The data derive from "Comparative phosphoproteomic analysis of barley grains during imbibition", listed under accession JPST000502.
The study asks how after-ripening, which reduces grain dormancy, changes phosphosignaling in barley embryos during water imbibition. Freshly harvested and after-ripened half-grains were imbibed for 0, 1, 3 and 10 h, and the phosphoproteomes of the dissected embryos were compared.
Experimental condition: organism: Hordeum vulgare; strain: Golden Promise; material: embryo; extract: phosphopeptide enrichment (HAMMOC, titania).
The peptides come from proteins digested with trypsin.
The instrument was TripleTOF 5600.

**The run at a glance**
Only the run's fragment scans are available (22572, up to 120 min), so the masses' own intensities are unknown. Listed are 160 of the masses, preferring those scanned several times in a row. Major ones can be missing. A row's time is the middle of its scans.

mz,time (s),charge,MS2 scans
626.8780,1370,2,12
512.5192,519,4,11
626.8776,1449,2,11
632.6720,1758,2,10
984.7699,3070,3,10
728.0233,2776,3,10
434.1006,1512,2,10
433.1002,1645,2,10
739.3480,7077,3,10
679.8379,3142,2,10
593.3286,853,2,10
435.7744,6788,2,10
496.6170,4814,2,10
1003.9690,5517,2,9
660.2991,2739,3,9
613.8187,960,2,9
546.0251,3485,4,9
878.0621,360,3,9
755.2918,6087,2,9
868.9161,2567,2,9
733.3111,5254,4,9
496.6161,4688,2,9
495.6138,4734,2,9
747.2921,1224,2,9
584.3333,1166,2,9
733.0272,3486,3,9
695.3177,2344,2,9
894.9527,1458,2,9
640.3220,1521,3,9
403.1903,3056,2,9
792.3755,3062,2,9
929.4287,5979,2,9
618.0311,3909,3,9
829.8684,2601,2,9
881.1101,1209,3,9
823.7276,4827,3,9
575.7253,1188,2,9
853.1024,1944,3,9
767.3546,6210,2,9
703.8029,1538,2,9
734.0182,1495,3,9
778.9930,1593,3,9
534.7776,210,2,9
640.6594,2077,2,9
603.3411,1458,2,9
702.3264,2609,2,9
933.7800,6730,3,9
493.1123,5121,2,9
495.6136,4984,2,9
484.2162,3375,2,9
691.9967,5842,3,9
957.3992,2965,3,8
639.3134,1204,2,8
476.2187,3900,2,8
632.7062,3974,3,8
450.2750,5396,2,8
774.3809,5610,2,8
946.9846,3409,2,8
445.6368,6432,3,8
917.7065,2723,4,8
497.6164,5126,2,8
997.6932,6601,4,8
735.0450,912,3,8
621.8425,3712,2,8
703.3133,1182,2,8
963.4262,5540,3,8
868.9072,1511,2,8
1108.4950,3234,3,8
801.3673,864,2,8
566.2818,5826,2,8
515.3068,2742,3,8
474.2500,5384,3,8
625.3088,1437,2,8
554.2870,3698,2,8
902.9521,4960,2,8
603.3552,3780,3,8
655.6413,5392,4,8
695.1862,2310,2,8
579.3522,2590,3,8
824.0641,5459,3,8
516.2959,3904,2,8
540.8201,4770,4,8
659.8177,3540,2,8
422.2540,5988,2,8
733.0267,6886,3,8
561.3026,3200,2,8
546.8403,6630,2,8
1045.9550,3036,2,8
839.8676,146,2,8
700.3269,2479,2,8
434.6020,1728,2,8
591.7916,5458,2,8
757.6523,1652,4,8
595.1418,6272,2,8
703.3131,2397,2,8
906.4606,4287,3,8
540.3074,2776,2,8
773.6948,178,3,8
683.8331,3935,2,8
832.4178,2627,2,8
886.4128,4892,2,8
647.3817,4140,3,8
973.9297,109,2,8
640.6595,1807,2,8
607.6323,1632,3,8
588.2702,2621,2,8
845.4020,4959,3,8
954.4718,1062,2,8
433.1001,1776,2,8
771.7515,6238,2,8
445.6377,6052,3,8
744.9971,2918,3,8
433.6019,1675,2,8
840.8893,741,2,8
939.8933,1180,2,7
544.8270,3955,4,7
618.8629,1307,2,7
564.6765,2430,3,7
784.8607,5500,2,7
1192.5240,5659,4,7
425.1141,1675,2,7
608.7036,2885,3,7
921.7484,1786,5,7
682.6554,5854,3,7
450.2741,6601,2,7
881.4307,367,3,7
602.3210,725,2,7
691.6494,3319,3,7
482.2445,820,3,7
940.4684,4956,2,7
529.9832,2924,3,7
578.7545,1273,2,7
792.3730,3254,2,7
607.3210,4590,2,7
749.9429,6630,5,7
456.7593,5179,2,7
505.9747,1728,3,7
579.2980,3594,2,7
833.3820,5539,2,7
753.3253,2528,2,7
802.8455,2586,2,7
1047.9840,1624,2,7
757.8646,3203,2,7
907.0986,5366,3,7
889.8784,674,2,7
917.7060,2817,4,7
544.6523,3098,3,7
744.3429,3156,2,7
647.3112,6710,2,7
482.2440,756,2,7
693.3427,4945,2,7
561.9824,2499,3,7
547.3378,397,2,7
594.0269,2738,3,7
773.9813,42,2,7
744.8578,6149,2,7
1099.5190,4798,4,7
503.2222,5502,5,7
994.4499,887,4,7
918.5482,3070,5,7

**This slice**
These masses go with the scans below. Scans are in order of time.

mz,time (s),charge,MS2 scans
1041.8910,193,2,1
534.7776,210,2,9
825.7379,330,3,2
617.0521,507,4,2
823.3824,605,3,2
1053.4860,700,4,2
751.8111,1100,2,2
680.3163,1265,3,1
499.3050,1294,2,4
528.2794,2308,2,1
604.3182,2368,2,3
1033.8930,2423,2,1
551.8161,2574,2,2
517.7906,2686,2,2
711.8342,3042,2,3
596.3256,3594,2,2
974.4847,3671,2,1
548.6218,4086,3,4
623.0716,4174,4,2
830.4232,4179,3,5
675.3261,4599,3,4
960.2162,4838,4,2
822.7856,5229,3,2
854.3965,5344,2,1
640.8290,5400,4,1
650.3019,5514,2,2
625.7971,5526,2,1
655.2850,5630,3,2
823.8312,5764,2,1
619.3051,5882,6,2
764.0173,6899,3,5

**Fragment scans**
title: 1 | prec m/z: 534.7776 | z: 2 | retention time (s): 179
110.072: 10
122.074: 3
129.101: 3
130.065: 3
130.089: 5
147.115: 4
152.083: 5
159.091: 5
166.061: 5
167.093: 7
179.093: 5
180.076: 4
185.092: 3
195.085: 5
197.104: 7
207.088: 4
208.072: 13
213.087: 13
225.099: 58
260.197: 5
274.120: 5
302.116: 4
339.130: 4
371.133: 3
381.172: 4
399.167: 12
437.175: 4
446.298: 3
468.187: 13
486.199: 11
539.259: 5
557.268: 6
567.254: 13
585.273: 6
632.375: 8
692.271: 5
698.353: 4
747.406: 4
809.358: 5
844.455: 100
Peak labels: y1 +K at 147.115, y2 +L at 260.197, y4 +SV at 446.298, y5 +W at 632.375, y6 +D at 747.406, y7 +P at 844.455, b2 +SH at 225.099, b4 +PD at 437.175, b7 +WSV at 809.358, y1-18 at 129.101, y1-17 at 130.089, b2-18 at 207.088, b6-18 at 692.271, a2 at 197.104, int. PD-28 at 185.092, int. PD at 213.087, int. WS at 274.120, int. DW at 302.116, int. PDW at 399.167, int. PDWS at 486.199, int. PDWSVL at 698.353, Imm-H at 110.072, Imm-W at 159.091
Candidates:
* SHPDWSVLK (99%)

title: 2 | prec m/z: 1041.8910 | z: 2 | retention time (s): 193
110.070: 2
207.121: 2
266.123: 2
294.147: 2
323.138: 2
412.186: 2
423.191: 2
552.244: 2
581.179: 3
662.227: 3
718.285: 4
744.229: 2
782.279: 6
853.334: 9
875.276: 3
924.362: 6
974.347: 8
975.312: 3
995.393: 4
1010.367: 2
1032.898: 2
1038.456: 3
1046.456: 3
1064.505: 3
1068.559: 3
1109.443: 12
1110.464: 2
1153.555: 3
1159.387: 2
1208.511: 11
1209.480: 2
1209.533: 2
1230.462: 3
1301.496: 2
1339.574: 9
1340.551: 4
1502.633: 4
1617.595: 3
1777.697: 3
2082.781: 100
Peak labels: y2 +M(+15.99)K at 294.147, y3 +E at 423.191, y4 +E at 552.244, y6 +DD at 782.279, y7 +A at 853.334, y8 +A at 924.362, y9 +A at 995.393, y10 +N at 1109.443, y11 +V at 1208.511, y12 +M at 1339.574, y13 +Y at 1502.633, y15 +C(+57.02)D at 1777.697, b5 at 581.179, b6 +Y at 744.229, b7 +M at 875.276, b8 +V at 974.347, b11 +NAA at 1230.462, b12 +A at 1301.496, p-18^2 at 1032.898, p at 2082.781
Candidates:
* ASM(+15.99)C(+57.02)DYMVNAAADDEEM(+15.99)K (99%)

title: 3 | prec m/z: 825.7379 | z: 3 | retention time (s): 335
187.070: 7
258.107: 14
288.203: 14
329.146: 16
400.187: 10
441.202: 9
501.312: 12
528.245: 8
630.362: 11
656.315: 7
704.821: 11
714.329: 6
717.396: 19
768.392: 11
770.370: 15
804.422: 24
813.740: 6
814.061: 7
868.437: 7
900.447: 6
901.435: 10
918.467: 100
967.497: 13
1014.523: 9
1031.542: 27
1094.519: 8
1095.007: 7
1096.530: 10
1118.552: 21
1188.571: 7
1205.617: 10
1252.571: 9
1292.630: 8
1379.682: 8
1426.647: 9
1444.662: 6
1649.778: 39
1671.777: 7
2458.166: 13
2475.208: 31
Peak labels: y2 +LR at 288.203, y4 +NV at 501.312, y5 +E at 630.362, y6 +S at 717.396, y7 +S at 804.422, y8 +N at 918.467, y9 +I at 1031.542, y11 +SS at 1205.617, y12 +S at 1292.630, y13 +S at 1379.682, b2 +DA at 187.070, b3 +A at 258.107, b4 +A at 329.146, b5 +A at 400.187, b6 +Q at 528.245, b10 at 967.497, b11 +E at 1096.530, b15 at 1444.662, b17 +IN at 1671.777, b22^2 at 1094.519, y8-18 at 900.447, y8-17 at 901.435, y9-17 at 1014.523, y11-17 at 1188.571, b13-18 at 1252.571, b15-18 at 1426.647, b15-17^2 at 714.329, b16-18^2 at 770.370, p at 2475.208, int. PDVE at 441.202
Candidates:
* DAAAAQKPDVESSSSINSSENVLR (99%)

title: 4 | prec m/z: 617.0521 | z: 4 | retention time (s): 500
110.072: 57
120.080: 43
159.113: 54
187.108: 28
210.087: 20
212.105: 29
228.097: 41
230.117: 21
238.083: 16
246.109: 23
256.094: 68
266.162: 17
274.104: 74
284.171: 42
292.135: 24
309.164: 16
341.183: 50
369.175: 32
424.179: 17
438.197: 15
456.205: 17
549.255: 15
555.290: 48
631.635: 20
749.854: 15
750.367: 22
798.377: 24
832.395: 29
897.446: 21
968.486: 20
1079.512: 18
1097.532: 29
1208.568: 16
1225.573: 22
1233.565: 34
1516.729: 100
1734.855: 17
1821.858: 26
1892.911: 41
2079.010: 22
Peak labels: y2 +HK at 284.171, y4 +RD at 555.290, y6 +QD at 798.377, y7 +V at 897.446, y8 +A at 968.486, y9 +E at 1097.532, y10 +Q at 1225.573, y13 +PGH at 1516.729, y14^2 +F at 832.395, y15 +A at 1734.855, y16 +S at 1821.858, y17 +A at 1892.911, y17^3 at 631.635, y19 +SV at 2079.010, b3 +DGT at 274.104, y2-18 at 266.162, y9-18 at 1079.512, y10-17 at 1208.568, y13-18^2 at 749.854, y13-17^2 at 750.367, b3-18 at 256.094, b4-18 at 369.175, b5-18 at 456.205, a3 at 246.109, int. SV-28 at 159.113, int. SV at 187.108, Imm-H at 110.072, Imm-F at 120.080
Candidates:
* DGTISVASAFPGHQEAVQDRDHK (99%)

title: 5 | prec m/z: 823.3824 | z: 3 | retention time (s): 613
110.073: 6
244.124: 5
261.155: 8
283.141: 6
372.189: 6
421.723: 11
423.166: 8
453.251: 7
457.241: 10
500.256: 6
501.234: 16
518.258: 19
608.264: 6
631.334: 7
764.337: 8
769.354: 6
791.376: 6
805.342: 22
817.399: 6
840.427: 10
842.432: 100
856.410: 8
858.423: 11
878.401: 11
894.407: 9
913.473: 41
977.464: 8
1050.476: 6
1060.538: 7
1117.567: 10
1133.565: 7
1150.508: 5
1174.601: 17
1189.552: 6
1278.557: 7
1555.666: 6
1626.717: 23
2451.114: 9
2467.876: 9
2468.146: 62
Peak labels: y2 +NK at 261.155, y4 +QE at 518.258, y5 +I at 631.334, y7 +PN at 842.432, y7^2 at 421.723, y8 +A at 913.473, y8^2 at 457.241, y9 +F at 1060.538, y10 +G at 1117.567, y11 +G at 1174.601, b8 at 894.407, b10 +VG at 1050.476, b15 at 1555.666, b16 +A at 1626.717, y3-18 at 372.189, y4-18 at 500.256, y4-17 at 501.234, b16-17^2 at 805.342, p at 2468.146, int. APN at 283.141
Candidates:
* KYGQDSTNVGDEGGFAPNIQENK (90%)

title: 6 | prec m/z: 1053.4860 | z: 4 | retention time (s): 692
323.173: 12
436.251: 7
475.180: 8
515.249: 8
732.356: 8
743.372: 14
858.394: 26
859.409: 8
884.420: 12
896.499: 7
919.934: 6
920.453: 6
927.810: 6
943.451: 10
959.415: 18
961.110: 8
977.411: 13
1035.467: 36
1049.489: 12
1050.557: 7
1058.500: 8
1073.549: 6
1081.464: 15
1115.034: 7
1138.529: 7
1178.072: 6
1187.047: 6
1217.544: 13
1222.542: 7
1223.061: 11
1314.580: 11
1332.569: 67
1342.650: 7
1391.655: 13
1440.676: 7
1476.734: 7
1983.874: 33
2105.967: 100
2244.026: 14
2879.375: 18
Peak labels: y6 at 732.356, y13 at 1476.734, y17 at 1983.874, y19 +FI at 2244.026, y20^2 +E at 1187.047, y21^2 +A at 1222.542, y24^2 +PQL at 1391.655, y25 +P at 2879.375, b6 at 743.372, b7 +D at 858.394, b10 +PFD at 1217.544, b11 +D at 1332.569, b15^2 at 884.420, b16^2 +A at 919.934, y17-98^2 at 943.451, y19-98^2 at 1073.549, y24-98^2 at 1342.650, b11-18 at 1314.580, b18-17^2 at 1049.489, p^2 at 2105.967, int. PPQ at 323.173, int. PPQL at 436.251, int. DDPF at 475.180
Candidates:
* HTYILDDPFDDPPQLAEFIPENS(+79.97)PLGKPHDEVAEER (90%)

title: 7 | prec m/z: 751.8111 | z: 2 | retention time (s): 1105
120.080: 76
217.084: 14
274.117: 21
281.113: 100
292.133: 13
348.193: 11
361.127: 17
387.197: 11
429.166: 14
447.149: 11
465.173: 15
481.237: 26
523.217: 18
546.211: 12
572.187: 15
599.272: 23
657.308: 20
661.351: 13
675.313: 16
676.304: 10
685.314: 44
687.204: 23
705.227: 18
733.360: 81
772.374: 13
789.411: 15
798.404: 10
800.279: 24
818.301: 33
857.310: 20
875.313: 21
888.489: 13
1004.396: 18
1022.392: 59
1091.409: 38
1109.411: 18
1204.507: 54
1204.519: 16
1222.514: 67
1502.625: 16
Peak labels: y2 +FD at 281.113, y4 +SL at 481.237, y6 +GF at 685.314, y7 +L at 798.404, b6 at 705.227, b7 +L at 818.301, b8 +G at 875.313, b9 +F at 1022.392, b10 +S at 1109.411, b11 +L at 1222.514, b5-18 at 572.187, b6-18 at 687.204, b7-18 at 800.279, b8-18 at 857.310, b9-18 at 1004.396, b10-18 at 1091.409, b11-18 at 1204.507, int. FSL at 348.193, Imm-F at 120.080
Candidates:
* EESEDDLGFSLFD (99%)

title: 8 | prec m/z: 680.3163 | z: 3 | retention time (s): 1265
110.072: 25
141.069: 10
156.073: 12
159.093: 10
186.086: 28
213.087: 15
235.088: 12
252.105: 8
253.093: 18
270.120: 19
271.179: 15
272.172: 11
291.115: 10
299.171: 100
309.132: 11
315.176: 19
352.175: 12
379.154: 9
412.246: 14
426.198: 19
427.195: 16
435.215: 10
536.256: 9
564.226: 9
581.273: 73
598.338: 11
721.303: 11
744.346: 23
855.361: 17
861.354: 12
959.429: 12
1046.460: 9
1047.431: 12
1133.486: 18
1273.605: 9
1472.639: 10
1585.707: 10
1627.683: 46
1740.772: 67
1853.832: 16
Peak labels: nothing assigned
Candidates: not identified

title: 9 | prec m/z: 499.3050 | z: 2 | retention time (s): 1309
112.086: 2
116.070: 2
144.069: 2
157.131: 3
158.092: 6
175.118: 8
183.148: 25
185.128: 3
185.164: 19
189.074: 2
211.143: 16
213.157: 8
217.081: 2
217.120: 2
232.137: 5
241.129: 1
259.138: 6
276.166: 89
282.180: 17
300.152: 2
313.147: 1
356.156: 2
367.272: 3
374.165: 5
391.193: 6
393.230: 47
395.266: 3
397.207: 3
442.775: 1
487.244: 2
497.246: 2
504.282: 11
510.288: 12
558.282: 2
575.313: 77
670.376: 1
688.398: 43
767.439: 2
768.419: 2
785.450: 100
Peak labels: y1 +R at 175.118, y2 +T at 276.166, y3 +D at 391.193, y4 +I at 504.282, y5 +A at 575.313, y6 +L at 688.398, y7 +P at 785.450, y7^2 at 393.230, b2 +IV at 213.157, y1-17 at 158.092, y2-17 at 259.138, y3-17 at 374.165, y5-17 at 558.282, y7-18 at 767.439, y7-17 at 768.419, a2 at 185.164, int. PL-28 at 183.148, int. LA at 185.128, int. PL at 211.143, int. DT at 217.081, int. PLA at 282.180, int. AID at 300.152, int. PLAI at 395.266, int. PLAID at 510.288, Imm-R-17 at 112.086
Candidates:
* IVPLAIDTR (99%)

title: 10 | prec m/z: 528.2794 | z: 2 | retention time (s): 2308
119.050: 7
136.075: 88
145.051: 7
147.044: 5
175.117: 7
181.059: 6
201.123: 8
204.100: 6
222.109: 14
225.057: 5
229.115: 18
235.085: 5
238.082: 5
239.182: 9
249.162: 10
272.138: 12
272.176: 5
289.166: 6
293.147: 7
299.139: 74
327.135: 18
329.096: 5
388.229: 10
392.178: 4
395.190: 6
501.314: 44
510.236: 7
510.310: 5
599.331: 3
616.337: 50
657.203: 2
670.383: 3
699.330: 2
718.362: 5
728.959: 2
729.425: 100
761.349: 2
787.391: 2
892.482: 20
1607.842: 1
Peak labels: y1 +R at 175.117, y2 +N at 289.166, y3 +V at 388.229, y4 +L at 501.314, y5 +D at 616.337, y6 +I at 729.425, y7 +Y at 892.482, b2 +YY at 327.135, y2-17 at 272.138, a2 at 299.139, int. YID at 392.178, Imm-Y at 136.075
Candidates:
* YYIDLVNR (99%)

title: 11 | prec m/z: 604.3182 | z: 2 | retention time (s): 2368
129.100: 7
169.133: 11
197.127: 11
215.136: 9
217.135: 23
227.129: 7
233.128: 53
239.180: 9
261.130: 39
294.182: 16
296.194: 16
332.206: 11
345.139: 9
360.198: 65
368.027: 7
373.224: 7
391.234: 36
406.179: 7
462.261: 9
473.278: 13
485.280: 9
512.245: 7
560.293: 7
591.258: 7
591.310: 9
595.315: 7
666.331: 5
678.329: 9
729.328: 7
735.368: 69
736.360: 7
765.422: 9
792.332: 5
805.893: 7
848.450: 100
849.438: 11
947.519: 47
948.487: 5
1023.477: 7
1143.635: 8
Peak labels: y2 +FK at 294.182, y3 +P at 391.234, y5 +EA at 591.310, y7 +GS at 735.368, y8 +I at 848.450, y9 +V at 947.519, b2 +M(+15.99)L at 261.130, b3 +V at 360.198, b4 +I at 473.278, y3-18 at 373.224, b2-64 at 197.127, b3-64 at 296.194, a2 at 233.128, p-18^2 at 595.315, int. GSEA at 345.139
Candidates:
* M(+15.99)LVIGSEAPFK (90%)

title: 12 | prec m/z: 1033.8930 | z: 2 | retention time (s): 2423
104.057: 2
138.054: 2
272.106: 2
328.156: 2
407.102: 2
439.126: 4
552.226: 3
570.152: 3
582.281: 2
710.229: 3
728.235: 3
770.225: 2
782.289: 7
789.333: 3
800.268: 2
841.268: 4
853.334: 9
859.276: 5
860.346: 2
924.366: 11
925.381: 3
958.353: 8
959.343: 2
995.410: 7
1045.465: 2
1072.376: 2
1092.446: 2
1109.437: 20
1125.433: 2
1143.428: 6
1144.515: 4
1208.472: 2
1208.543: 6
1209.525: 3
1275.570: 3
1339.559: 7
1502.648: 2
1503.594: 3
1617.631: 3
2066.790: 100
Compared with scan 2, the neutral mass is about 16.00 Da lighter. Shared peaks include that scan's y6, y7, y8, y9, y10 and y12. Moved by the same mass: that scan's b6 to 728.235, b7 to 859.276, b8 to 958.353.
Peak labels: y4 at 552.226, y6 +DD at 782.289, y7 +A at 853.334, y8 +A at 924.366, y9 +A at 995.410, y10 +N at 1109.437, y12 +MV at 1339.559, y14 +DY at 1617.631, b6 at 728.235, b7 +M at 859.276, b8 +V at 958.353, b9 +N at 1072.376, b10 +A at 1143.428, y11-64 at 1144.515, b3-18 at 272.106, b6-18 at 710.229, b7-18 at 841.268, b10-18 at 1125.433, p at 2066.790, int. C(+57.02)DY at 439.126
Candidates:
* ASMC(+57.02)DYMVNAAADDEEM(+15.99)K (99%)

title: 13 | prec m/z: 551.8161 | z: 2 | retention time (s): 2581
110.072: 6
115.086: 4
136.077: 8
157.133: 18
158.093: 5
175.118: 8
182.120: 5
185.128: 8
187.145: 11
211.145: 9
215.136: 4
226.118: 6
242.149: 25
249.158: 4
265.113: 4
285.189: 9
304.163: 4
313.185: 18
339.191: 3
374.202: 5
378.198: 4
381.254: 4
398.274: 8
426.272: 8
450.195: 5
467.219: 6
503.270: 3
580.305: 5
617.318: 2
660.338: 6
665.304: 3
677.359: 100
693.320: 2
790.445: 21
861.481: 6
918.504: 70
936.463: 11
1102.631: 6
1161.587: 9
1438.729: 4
Peak labels: y1 +R at 175.118, y2 +E at 304.163, y3 +Y at 467.219, y4 +L at 580.305, y5 +P at 677.359, y6 +L at 790.445, y7 +A at 861.481, y8 +G at 918.504, b2 +AL at 185.128, b3 +G at 242.149, b4 +A at 313.185, b5 +L at 426.272, y1-17 at 158.093, y3-17 at 450.195, y5-17 at 660.338, a2 at 157.133, a4 at 285.189, a5 at 398.274, int. LP at 211.145, Imm-Y at 136.077
Candidates:
* ALGALPLYER (99%)

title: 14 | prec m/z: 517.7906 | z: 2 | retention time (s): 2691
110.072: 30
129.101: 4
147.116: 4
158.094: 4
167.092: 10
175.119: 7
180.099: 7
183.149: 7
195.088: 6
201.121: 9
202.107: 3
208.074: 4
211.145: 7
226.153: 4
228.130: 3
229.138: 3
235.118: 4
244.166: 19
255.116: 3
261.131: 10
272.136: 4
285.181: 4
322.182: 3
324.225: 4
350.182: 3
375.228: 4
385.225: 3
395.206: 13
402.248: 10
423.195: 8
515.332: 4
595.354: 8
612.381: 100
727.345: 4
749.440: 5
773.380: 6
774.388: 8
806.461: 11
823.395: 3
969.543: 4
Peak labels: y1 +R at 175.119, y3 +LN at 402.248, y4 +L at 515.332, y5 +P at 612.381, y6 +H at 749.440, y6^2 at 375.228, y7 +G at 806.461, b4 at 423.195, y1-17 at 158.094, y2-17 at 272.136, y3-17 at 385.225, y5-17 at 595.354, a2 at 201.121, a4 at 395.206, int. GH-28 at 167.092, int. PL-28 at 183.149, int. GH at 195.088, int. PL at 211.145, int. HP at 235.118, int. PLL at 324.225, Imm-H at 110.072
Candidates:
* DLGHPLLNR (99%)

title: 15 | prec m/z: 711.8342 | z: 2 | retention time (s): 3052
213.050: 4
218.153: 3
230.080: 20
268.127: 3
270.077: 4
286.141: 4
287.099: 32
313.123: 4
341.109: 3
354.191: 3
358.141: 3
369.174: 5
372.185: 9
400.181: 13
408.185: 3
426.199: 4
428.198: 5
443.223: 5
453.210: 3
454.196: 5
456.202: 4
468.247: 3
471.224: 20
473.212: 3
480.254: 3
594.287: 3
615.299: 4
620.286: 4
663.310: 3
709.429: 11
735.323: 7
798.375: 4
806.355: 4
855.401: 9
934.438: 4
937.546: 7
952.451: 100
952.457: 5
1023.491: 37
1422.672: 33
Peak labels: y2 +AK at 218.153, y4 +FD at 480.254, y5 +N at 594.287, y7 +GF at 798.375, y8 +G at 855.401, y8^2 at 428.198, y9 +P at 952.451, y10 +A at 1023.491, b2 +ND at 230.080, b3 +G at 287.099, b4 +L at 400.181, b5 +A at 471.224, y9-18 at 934.438, b2-17 at 213.050, b3-17 at 270.077, b5-18 at 453.210, b5-17 at 454.196, a4 at 372.185, a5 at 443.223, p at 1422.672, int. DGL at 286.141, int. PGGFN at 473.212, int. PGGFNF at 620.286
Candidates:
* NDGLAPGGFNFDAK (99%)

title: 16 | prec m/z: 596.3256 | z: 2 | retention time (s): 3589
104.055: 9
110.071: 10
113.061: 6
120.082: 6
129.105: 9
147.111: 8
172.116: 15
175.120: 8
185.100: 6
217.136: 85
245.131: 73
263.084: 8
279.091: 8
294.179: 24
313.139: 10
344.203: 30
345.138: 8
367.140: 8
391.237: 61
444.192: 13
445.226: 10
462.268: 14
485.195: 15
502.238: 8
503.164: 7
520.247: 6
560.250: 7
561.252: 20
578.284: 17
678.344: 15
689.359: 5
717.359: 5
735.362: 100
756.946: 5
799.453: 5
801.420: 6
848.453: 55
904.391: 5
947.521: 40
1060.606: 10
Against scan 11, the neutral mass is about 15.99 Da lighter. Shared peaks include that scan's y2, y3, y7, y8 and y9.
Peak labels: y1 +K at 147.111, y2 +F at 294.179, y3 +P at 391.237, y4 +A at 462.268, y6 +SE at 678.344, y7 +G at 735.362, y8 +I at 848.453, y9 +V at 947.521, y10 +L at 1060.606, b2 +ML at 245.131, b3 +V at 344.203, b8 at 801.420, y7-18 at 717.359, a2 at 217.136, int. GSEA at 345.138, Imm-M at 104.055, Imm-F at 120.082
Candidates:
* MLVIGSEAPFK (99%)

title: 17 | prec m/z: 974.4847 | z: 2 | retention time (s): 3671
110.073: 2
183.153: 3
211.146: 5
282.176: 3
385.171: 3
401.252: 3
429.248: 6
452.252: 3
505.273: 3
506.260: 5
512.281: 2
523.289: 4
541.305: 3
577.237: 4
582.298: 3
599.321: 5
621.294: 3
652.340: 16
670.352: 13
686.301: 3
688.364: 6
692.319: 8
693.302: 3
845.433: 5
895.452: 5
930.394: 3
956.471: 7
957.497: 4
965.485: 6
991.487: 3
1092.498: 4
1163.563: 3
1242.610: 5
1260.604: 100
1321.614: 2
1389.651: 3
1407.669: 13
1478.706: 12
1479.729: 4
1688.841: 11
Peak labels: y6 at 506.260, y7 +D at 621.294, y8 +A at 692.319, y11 +DLA at 991.487, y12 +T at 1092.498, y13 +A at 1163.563, y14 +P at 1260.604, y15 +F at 1407.669, y16 +A at 1478.706, y18 +PI at 1688.841, y19^2 +T at 895.452, b6 at 541.305, b7 +F at 688.364, b10 +PAT at 957.497, y14-18 at 1242.610, y15-18 at 1389.651, b5-18 at 452.252, b6-18 at 523.289, b7-18 at 670.352, p-18^2 at 965.485, int. PI at 211.146, int. PATD at 385.171, int. PIAF at 429.248
Candidates:
* ASTPIAFPATDLAADSGSAGK (99%)

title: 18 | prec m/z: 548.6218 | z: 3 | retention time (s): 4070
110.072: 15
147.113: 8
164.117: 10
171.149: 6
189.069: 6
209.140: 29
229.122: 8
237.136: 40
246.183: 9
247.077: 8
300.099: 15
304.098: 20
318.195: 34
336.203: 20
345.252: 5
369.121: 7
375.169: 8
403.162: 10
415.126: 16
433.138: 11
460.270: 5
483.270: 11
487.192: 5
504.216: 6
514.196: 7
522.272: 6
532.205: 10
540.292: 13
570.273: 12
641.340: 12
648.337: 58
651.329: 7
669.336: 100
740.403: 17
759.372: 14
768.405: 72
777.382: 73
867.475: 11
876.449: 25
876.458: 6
Peak labels: y1 +K at 147.113, y2 +V at 246.183, y3 +V at 345.252, y4 +D at 460.270, y6 +GM at 648.337, y7 +E at 777.382, y8 +V at 876.449, b2 +HV at 237.136, b3 +V at 336.203, b4 +F at 483.270, b5 +G at 540.292, b6 +E at 669.336, b7 +V at 768.405, b8 +V at 867.475, y7-18 at 759.372, b3-18 at 318.195, b6-18 at 651.329, a2 at 209.140, a6 at 641.340, int. GM at 189.069, int. MD at 247.077, int. GMD at 304.098, int. GMDV at 403.162, int. EGMD at 433.138, Imm-H at 110.072
Candidates:
* HVVFGEVVEGMDVVK (99%)

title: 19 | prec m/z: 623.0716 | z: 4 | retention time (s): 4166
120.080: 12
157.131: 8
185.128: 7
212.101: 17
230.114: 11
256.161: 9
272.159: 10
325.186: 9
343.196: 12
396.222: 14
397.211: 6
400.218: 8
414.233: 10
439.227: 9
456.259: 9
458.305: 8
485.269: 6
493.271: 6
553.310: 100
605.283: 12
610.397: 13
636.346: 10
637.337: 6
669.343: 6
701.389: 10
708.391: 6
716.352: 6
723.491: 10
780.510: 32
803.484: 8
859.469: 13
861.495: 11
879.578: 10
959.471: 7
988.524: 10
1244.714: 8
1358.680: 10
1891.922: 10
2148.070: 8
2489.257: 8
Peak labels: y4 at 456.259, y5 +P at 553.310, y8 +PKT(+79.97) at 959.471, y12 at 1358.680, y17 at 1891.922, y20^3 +AAL at 716.352, b3 +ASA at 230.114, b4 +L at 343.196, b5 +A at 414.233, b6 +A at 485.269, y4-17 at 439.227, y6-98 at 636.346, y8-98 at 861.495, b3-18 at 212.101, b4-18 at 325.186, b5-18 at 396.222, p at 2489.257, int. AL at 185.128, int. SAL at 272.159, int. PSSK at 400.218, Imm-F at 120.080
Candidates:
* ASALAALSNAFNPSSKPKT(+79.97)PPPSR (90%)

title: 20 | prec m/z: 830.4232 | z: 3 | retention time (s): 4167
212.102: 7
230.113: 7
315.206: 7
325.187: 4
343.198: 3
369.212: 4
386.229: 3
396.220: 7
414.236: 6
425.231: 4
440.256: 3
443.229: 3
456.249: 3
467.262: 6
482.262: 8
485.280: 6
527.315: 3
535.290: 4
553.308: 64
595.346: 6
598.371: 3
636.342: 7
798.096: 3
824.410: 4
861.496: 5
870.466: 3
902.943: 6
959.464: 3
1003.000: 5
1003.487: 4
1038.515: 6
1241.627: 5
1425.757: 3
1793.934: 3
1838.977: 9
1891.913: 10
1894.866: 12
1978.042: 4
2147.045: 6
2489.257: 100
The same neutral mass as scan 19, in a different charge state and at about the same time. Shared peaks include that scan's b3, b4, b5, b6, y4, y5, y8 and y17.
Peak labels: y4 at 456.249, y5 +P at 553.308, y8 +PKT(+79.97) at 959.464, y16^2 at 902.943, y17 +S at 1891.913, y18^2 +L at 1003.000, y19^2 +A at 1038.515, y20 +A at 2147.045, b3 +ASA at 230.113, b4 +L at 343.198, b5 +A at 414.236, b6 +A at 485.280, b10 at 870.466, y5-18 at 535.290, y6-98 at 636.342, y8-98 at 861.496, y17-98 at 1793.934, y19-98 at 1978.042, b3-18 at 212.102, b4-18 at 325.187, b5-18 at 396.220, b6-18 at 467.262, b19-98 at 1838.977, p-18^3 at 824.410, p at 2489.257
Candidates:
* ASALAALSNAFNPSSKPKT(+79.97)PPPSR (85%)
* something else (15%)

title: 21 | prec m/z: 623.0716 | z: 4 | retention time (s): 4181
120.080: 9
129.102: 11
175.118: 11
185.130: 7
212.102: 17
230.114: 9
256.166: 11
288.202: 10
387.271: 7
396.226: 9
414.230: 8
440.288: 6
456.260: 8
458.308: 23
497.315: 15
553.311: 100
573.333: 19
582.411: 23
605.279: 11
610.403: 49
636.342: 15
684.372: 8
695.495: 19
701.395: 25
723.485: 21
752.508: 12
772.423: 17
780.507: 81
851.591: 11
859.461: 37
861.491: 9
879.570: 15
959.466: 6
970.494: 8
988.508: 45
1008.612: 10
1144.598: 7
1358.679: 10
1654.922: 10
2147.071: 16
The same precursor as scan 19 and at about the same time. The peaks in common include that scan's b3, b5, y4, y5, y8 and y12.
Peak labels: y1 +R at 175.118, y4 +PPS at 456.260, y5 +P at 553.311, y8 +PKT(+79.97) at 959.466, y12 at 1358.679, y20 at 2147.071, b3 +ASA at 230.114, b5 +LA at 414.230, y6-98 at 636.342, y8-98 at 861.491, b3-18 at 212.102, b5-18 at 396.226, int. ALA at 256.166, Imm-F at 120.080
Candidates:
* ASALAALSNAFNPSSKPKT(+79.97)PPPSR (90%)

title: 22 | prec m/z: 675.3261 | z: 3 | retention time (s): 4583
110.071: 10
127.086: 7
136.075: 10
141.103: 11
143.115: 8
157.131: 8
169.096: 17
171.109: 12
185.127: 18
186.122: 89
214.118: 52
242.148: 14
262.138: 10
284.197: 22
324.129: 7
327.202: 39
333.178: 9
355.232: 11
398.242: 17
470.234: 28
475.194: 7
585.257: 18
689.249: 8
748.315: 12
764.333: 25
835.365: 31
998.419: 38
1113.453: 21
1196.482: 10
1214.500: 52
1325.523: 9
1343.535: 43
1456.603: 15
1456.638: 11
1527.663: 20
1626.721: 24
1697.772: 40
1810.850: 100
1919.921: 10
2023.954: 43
Peak labels: y2 +DK at 262.138, y3 +A at 333.178, y4 +H at 470.234, y5 +D at 585.257, y6 +Y at 748.315, y7 +S at 835.365, y8 +Y at 998.419, y9 +D at 1113.453, y10 +T at 1214.500, y11 +E at 1343.535, y12 +L at 1456.638, y13 +A at 1527.663, y13^2 at 764.333, y14 +V at 1626.721, y15 +A at 1697.772, y16 +L at 1810.850, b2 +NV at 214.118, b3 +L at 327.202, b4 +A at 398.242, y10-18 at 1196.482, y11-18 at 1325.523, a2 at 186.122, p at 2023.954, int. LA at 185.127, int. AVA at 242.148, int. VLA at 284.197, int. DHA at 324.129, int. LAVA at 355.232, Imm-H at 110.071, Imm-Y at 136.075
Candidates:
* NVLAVALETDYSYDHADK (99%)

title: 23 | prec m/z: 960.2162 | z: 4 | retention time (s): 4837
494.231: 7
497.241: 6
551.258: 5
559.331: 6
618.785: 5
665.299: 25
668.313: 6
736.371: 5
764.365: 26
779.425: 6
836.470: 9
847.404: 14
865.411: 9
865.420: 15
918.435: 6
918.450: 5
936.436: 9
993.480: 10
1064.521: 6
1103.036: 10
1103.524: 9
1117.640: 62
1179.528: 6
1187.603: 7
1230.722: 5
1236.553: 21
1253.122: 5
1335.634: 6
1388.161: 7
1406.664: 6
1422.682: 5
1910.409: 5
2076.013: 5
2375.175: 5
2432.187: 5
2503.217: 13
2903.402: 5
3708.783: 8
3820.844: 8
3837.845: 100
Peak labels: y8 at 836.470, y11 +PLA at 1117.640, y11^2 at 559.331, y12 +I at 1230.722, y18^2 at 1103.036, y20 +NI at 2432.187, y21 +A at 2503.217, b5 at 494.231, b6 +G at 551.258, b7 +N at 665.299, b8 +V at 764.365, b9 +T at 865.420, b10 +A at 936.436, b11 +G at 993.480, b11^2 at 497.241, b12 +A at 1064.521, b13 +D at 1179.528, b14 +G at 1236.553, b14^2 at 618.785, b15 +V at 1335.634, b15^2 at 668.313, b16 +A at 1406.664, b9-18 at 847.404, b10-18 at 918.450, a8 at 736.371, p at 3837.845
Candidates:
* HAGDLGNVTAGADGVANINVTDC(+305.07)HIPLAGPHSIIGR (35%)
* something else (65%)

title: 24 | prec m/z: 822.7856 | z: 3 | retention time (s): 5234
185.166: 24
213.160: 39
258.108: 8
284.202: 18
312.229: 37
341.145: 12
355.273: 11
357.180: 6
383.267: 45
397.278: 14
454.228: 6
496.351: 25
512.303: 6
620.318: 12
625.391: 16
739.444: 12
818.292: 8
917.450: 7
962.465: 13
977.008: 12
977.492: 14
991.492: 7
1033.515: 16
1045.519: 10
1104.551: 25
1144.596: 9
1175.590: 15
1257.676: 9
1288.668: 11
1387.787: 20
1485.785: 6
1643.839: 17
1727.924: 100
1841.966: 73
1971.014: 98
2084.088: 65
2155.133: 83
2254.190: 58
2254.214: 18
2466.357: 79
Peak labels: y5 at 620.318, y12 at 1387.787, y15 +PQD at 1727.924, y16 +N at 1841.966, y17 +E at 1971.014, y18 +I at 2084.088, y19 +A at 2155.133, y20 +V at 2254.190, b2 +VI at 213.160, b3 +V at 312.229, b4 +A at 383.267, b5 +I at 496.351, b6 +E at 625.391, b7 +N at 739.444, y9-17 at 1045.519, y10-17 at 1144.596, y11-17 at 1257.676, y13-17 at 1485.785, y17-18^2 at 977.008, y17-17^2 at 977.492, a2 at 185.166, a4 at 355.273, p at 2466.357, int. ENP at 341.145, int. IEN at 357.180, int. IENP at 454.228
Candidates:
* VIVAIENPQDIIVQSARPYGQR (90%)

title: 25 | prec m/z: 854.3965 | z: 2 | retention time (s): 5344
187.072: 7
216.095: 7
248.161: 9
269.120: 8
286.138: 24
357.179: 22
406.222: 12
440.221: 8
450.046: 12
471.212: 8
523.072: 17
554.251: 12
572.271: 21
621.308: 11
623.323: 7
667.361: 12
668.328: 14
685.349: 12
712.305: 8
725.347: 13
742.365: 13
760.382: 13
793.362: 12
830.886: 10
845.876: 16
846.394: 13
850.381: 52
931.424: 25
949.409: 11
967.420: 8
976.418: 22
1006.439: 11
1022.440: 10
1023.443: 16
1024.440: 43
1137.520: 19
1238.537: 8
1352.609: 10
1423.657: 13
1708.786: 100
Peak labels: nothing assigned
Candidates: no confident match

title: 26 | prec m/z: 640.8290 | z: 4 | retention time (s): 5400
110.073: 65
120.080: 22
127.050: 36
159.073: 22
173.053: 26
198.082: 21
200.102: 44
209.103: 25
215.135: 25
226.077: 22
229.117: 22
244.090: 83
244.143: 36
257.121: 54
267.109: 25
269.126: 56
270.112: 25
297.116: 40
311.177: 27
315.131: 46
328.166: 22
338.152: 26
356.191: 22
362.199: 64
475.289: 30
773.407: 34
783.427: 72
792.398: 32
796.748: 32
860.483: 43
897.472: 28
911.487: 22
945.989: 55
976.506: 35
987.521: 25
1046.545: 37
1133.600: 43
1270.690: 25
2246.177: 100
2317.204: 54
Peak labels: y3 +TNK at 362.199, y4 +I at 475.289, y8 at 860.483, y9 +W at 1046.545, y10 +S at 1133.600, y14^2 at 792.398, y17^2 +VAH at 945.989, y21 at 2246.177, y22 +A at 2317.204, y23^3 +A at 796.748, b2 +GD at 173.053, b3 +A at 244.090, b4 +A at 315.131, b3-18 at 226.077, b4-18 at 297.116, int. AQ at 200.102, int. AH at 209.103, int. GAQ at 257.121, int. HE at 267.109, int. GAQV at 356.191, Imm-H at 110.073
Candidates:
* GDAAGAQVVAHELAHSWTGNLITNK (90%)

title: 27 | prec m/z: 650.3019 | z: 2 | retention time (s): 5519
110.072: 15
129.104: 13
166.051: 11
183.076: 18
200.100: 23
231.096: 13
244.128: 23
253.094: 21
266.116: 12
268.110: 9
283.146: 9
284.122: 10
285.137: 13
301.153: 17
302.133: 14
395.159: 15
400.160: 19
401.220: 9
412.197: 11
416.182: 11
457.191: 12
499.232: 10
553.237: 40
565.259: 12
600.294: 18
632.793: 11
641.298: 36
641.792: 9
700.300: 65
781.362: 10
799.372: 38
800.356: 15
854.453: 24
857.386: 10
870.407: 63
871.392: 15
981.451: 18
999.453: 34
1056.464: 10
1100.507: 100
Peak labels: y2 +PQ at 244.128, y4 +DG at 416.182, y5 +H at 553.237, y6 +F at 700.300, y7 +V at 799.372, y8 +A at 870.407, y10 +TE at 1100.507, b2 +AQ at 200.100, b3 +T at 301.153, b6 +EAV at 600.294, b9 +FHD at 999.453, b10 +G at 1056.464, y7-18 at 781.362, b2-17 at 183.076, b3-17 at 284.122, b9-18 at 981.451, p-18^2 at 641.298, p-17^2 at 641.792, int. TE at 231.096, int. HD at 253.094, int. TEA at 302.133, int. FHD at 400.160, int. VFHD at 499.232, Imm-H at 110.072
Candidates:
* AQTEAVFHDGPQ (99%)

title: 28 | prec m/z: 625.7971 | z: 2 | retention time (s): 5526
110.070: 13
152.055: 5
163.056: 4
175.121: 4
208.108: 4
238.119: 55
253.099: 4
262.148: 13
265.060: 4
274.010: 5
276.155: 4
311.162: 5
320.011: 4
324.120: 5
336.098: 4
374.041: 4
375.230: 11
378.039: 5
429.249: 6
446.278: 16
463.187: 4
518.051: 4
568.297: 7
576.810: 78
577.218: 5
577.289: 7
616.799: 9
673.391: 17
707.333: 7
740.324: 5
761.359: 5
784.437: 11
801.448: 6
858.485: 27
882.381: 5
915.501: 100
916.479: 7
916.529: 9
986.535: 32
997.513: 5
Peak labels: y1 +R at 175.121, y2 +S at 262.148, y3 +I at 375.230, y4 +A at 446.278, y6 +NL at 673.391, y7 +Q at 801.448, y8 +G at 858.485, y9 +G at 915.501, y10 +A at 986.535, b2 +S(+79.97)P at 265.060, b3 +A at 336.098, y4-17 at 429.249, y7-17 at 784.437, b3-98 at 238.119, b8-98 at 707.333, p-98^2 at 576.810, p-18^2 at 616.799
Candidates:
* S(+79.97)PAGGQNLAISR (99%)

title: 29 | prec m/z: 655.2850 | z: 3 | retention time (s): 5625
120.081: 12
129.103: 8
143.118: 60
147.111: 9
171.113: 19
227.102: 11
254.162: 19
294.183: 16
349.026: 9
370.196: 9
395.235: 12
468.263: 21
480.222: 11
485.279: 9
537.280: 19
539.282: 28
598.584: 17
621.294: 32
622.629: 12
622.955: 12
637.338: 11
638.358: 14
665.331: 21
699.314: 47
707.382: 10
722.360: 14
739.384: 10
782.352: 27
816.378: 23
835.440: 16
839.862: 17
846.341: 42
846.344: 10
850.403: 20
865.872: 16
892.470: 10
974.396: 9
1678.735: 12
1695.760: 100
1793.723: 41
Peak labels: y1 +K at 147.111, y2 +F at 294.183, y3 +T at 395.235, y5 +GS at 539.282, y6 +C(+57.02) at 699.314, y7 +M(+15.99) at 846.344, y8 +Q at 974.396, y15 at 1793.723, y15^3 at 598.584, b2 +AV at 171.113, b6 at 638.358, y1-18 at 129.103, y7-64 at 782.352, y15-98 at 1695.760, b7-98 at 707.382, b8-98 at 835.440, b9-98 at 892.470, a2 at 143.118, p-98^3 at 622.629, int. PR at 254.162, Imm-F at 120.081
Candidates:
* AVPRVDS(+79.97)QGQM(+15.99)C(+57.02)GSTFK (99%)

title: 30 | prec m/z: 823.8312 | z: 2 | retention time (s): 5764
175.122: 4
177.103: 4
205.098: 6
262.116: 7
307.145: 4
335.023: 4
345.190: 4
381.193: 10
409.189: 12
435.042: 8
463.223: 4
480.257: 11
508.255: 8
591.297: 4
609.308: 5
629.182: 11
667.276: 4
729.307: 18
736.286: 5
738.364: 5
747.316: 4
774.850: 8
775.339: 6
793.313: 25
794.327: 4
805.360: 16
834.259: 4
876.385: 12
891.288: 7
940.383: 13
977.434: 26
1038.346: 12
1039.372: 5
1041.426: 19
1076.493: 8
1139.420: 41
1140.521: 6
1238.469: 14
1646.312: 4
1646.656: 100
Peak labels: y1 +R at 175.122, y5 at 667.276, y6 +S(+79.97) at 834.259, y7 +G at 891.288, y8 +F at 1038.346, y9 +T at 1139.420, b2 +GF at 205.098, b3 +G at 262.116, b4 +F at 409.189, b5 +V at 508.255, b6 +T at 609.308, b11 at 1238.469, y3-64 at 345.190, y6-98 at 736.286, y7-98 at 793.313, y8-98 at 940.383, y9-98 at 1041.426, b6-18 at 591.297, b7-18 at 738.364, b11-98 at 1140.521, a2 at 177.103, a4 at 381.193, a5 at 480.257, p-98^2 at 774.850, p at 1646.656
Candidates:
* GFGFVTFGS(+79.97)EESM(+15.99)R (75%)
* GFGFVTFGSEES(+79.97)M(+15.99)R (25%)

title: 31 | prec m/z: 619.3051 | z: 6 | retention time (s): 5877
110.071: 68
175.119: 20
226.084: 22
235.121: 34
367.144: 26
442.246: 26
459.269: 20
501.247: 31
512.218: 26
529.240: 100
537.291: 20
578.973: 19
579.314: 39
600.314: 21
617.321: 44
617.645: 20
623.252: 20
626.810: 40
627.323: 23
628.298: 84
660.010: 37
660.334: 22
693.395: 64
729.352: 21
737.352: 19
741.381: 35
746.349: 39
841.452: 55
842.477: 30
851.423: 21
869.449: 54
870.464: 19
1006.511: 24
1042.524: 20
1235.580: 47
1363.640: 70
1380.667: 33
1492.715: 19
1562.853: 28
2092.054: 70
Peak labels: y1 +R at 175.119, y5 at 660.334, y24^2 at 1492.715, b4 at 529.240, b4-17 at 512.218, a4 at 501.247, Imm-H at 110.071
Candidates:
* DVWQVVEDFLMEEQFSTLSQYILIHLDEQR (60%)
* something else (40%)

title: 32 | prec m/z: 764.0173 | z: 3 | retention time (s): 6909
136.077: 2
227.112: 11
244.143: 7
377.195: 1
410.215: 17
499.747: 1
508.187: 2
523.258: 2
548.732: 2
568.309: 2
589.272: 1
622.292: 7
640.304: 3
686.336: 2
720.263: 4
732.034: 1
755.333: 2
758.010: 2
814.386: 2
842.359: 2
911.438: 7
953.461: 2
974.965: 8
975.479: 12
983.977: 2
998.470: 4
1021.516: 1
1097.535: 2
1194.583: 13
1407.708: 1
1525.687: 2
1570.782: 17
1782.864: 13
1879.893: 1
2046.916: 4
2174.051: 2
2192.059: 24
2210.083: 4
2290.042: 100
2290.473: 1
Peak labels: y5 at 523.258, y6 +Y at 686.336, y7 +Q at 814.386, y8 +P at 911.438, y9 +S at 998.470, y9^2 at 499.747, y10 +V at 1097.535, y11 +P at 1194.583, y13 +GR at 1407.708, y14 +Y at 1570.782, y16 +PD at 1782.864, y18 +PS(+79.97) at 2046.916, b2 +SR at 244.143, b4 +PS(+79.97) at 508.187, b6 +PD at 720.263, b9^2 +YGR at 548.732, y3-18 at 377.195, y18-98^2 at 974.965, b2-17 at 227.112, b4-98 at 410.215, b6-98 at 622.292, p-18^3 at 758.010, p at 2290.042, int. PDYGR at 589.272, Imm-Y at 136.077
Candidates:
* SRPS(+79.97)PDYGRPVSPQYGAYGR (99%)

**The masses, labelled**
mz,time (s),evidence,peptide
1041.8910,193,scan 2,ASM(+15.99)C(+57.02)DYMVNAAADDEEM(+15.99)K
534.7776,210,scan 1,SHPDWSVLK
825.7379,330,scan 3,DAAAAQKPDVESSSSINSSENVLR
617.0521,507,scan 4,DGTISVASAFPGHQEAVQDRDHK
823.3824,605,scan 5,KYGQDSTNVGDEGGFAPNIQENK
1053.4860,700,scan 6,HTYILDDPFDDPPQLAEFIPENS(+79.97)PLGKPHDEVAEER
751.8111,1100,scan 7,EESEDDLGFSLFD
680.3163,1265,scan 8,not assigned
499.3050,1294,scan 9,IVPLAIDTR
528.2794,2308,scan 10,YYIDLVNR
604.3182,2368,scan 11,M(+15.99)LVIGSEAPFK
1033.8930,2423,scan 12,ASMC(+57.02)DYMVNAAADDEEM(+15.99)K
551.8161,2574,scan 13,ALGALPLYER
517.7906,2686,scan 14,DLGHPLLNR
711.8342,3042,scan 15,NDGLAPGGFNFDAK
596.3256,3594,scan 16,MLVIGSEAPFK
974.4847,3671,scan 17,ASTPIAFPATDLAADSGSAGK
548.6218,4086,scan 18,HVVFGEVVEGMDVVK
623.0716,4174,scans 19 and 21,ASALAALSNAFNPSSKPKT(+79.97)PPPSR
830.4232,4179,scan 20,ASALAALSNAFNPSSKPKT(+79.97)PPPSR
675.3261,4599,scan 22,NVLAVALETDYSYDHADK
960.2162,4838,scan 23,HAGDLGNVTAGADGVANINVTDC(+305.07)HIPLAGPHSIIGR (only a guess)
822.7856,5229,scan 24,VIVAIENPQDIIVQSARPYGQR
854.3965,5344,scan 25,not assigned
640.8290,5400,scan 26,GDAAGAQVVAHELAHSWTGNLITNK
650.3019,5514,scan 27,AQTEAVFHDGPQ
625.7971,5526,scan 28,S(+79.97)PAGGQNLAISR
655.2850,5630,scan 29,AVPRVDS(+79.97)QGQM(+15.99)C(+57.02)GSTFK
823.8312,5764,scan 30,GFGFVTFGS(+79.97)EESM(+15.99)R (site uncertain)
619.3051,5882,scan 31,DVWQVVEDFLMEEQFSTLSQYILIHLDEQR (uncertain)
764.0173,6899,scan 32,SRPS(+79.97)PDYGRPVSPQYGAYGR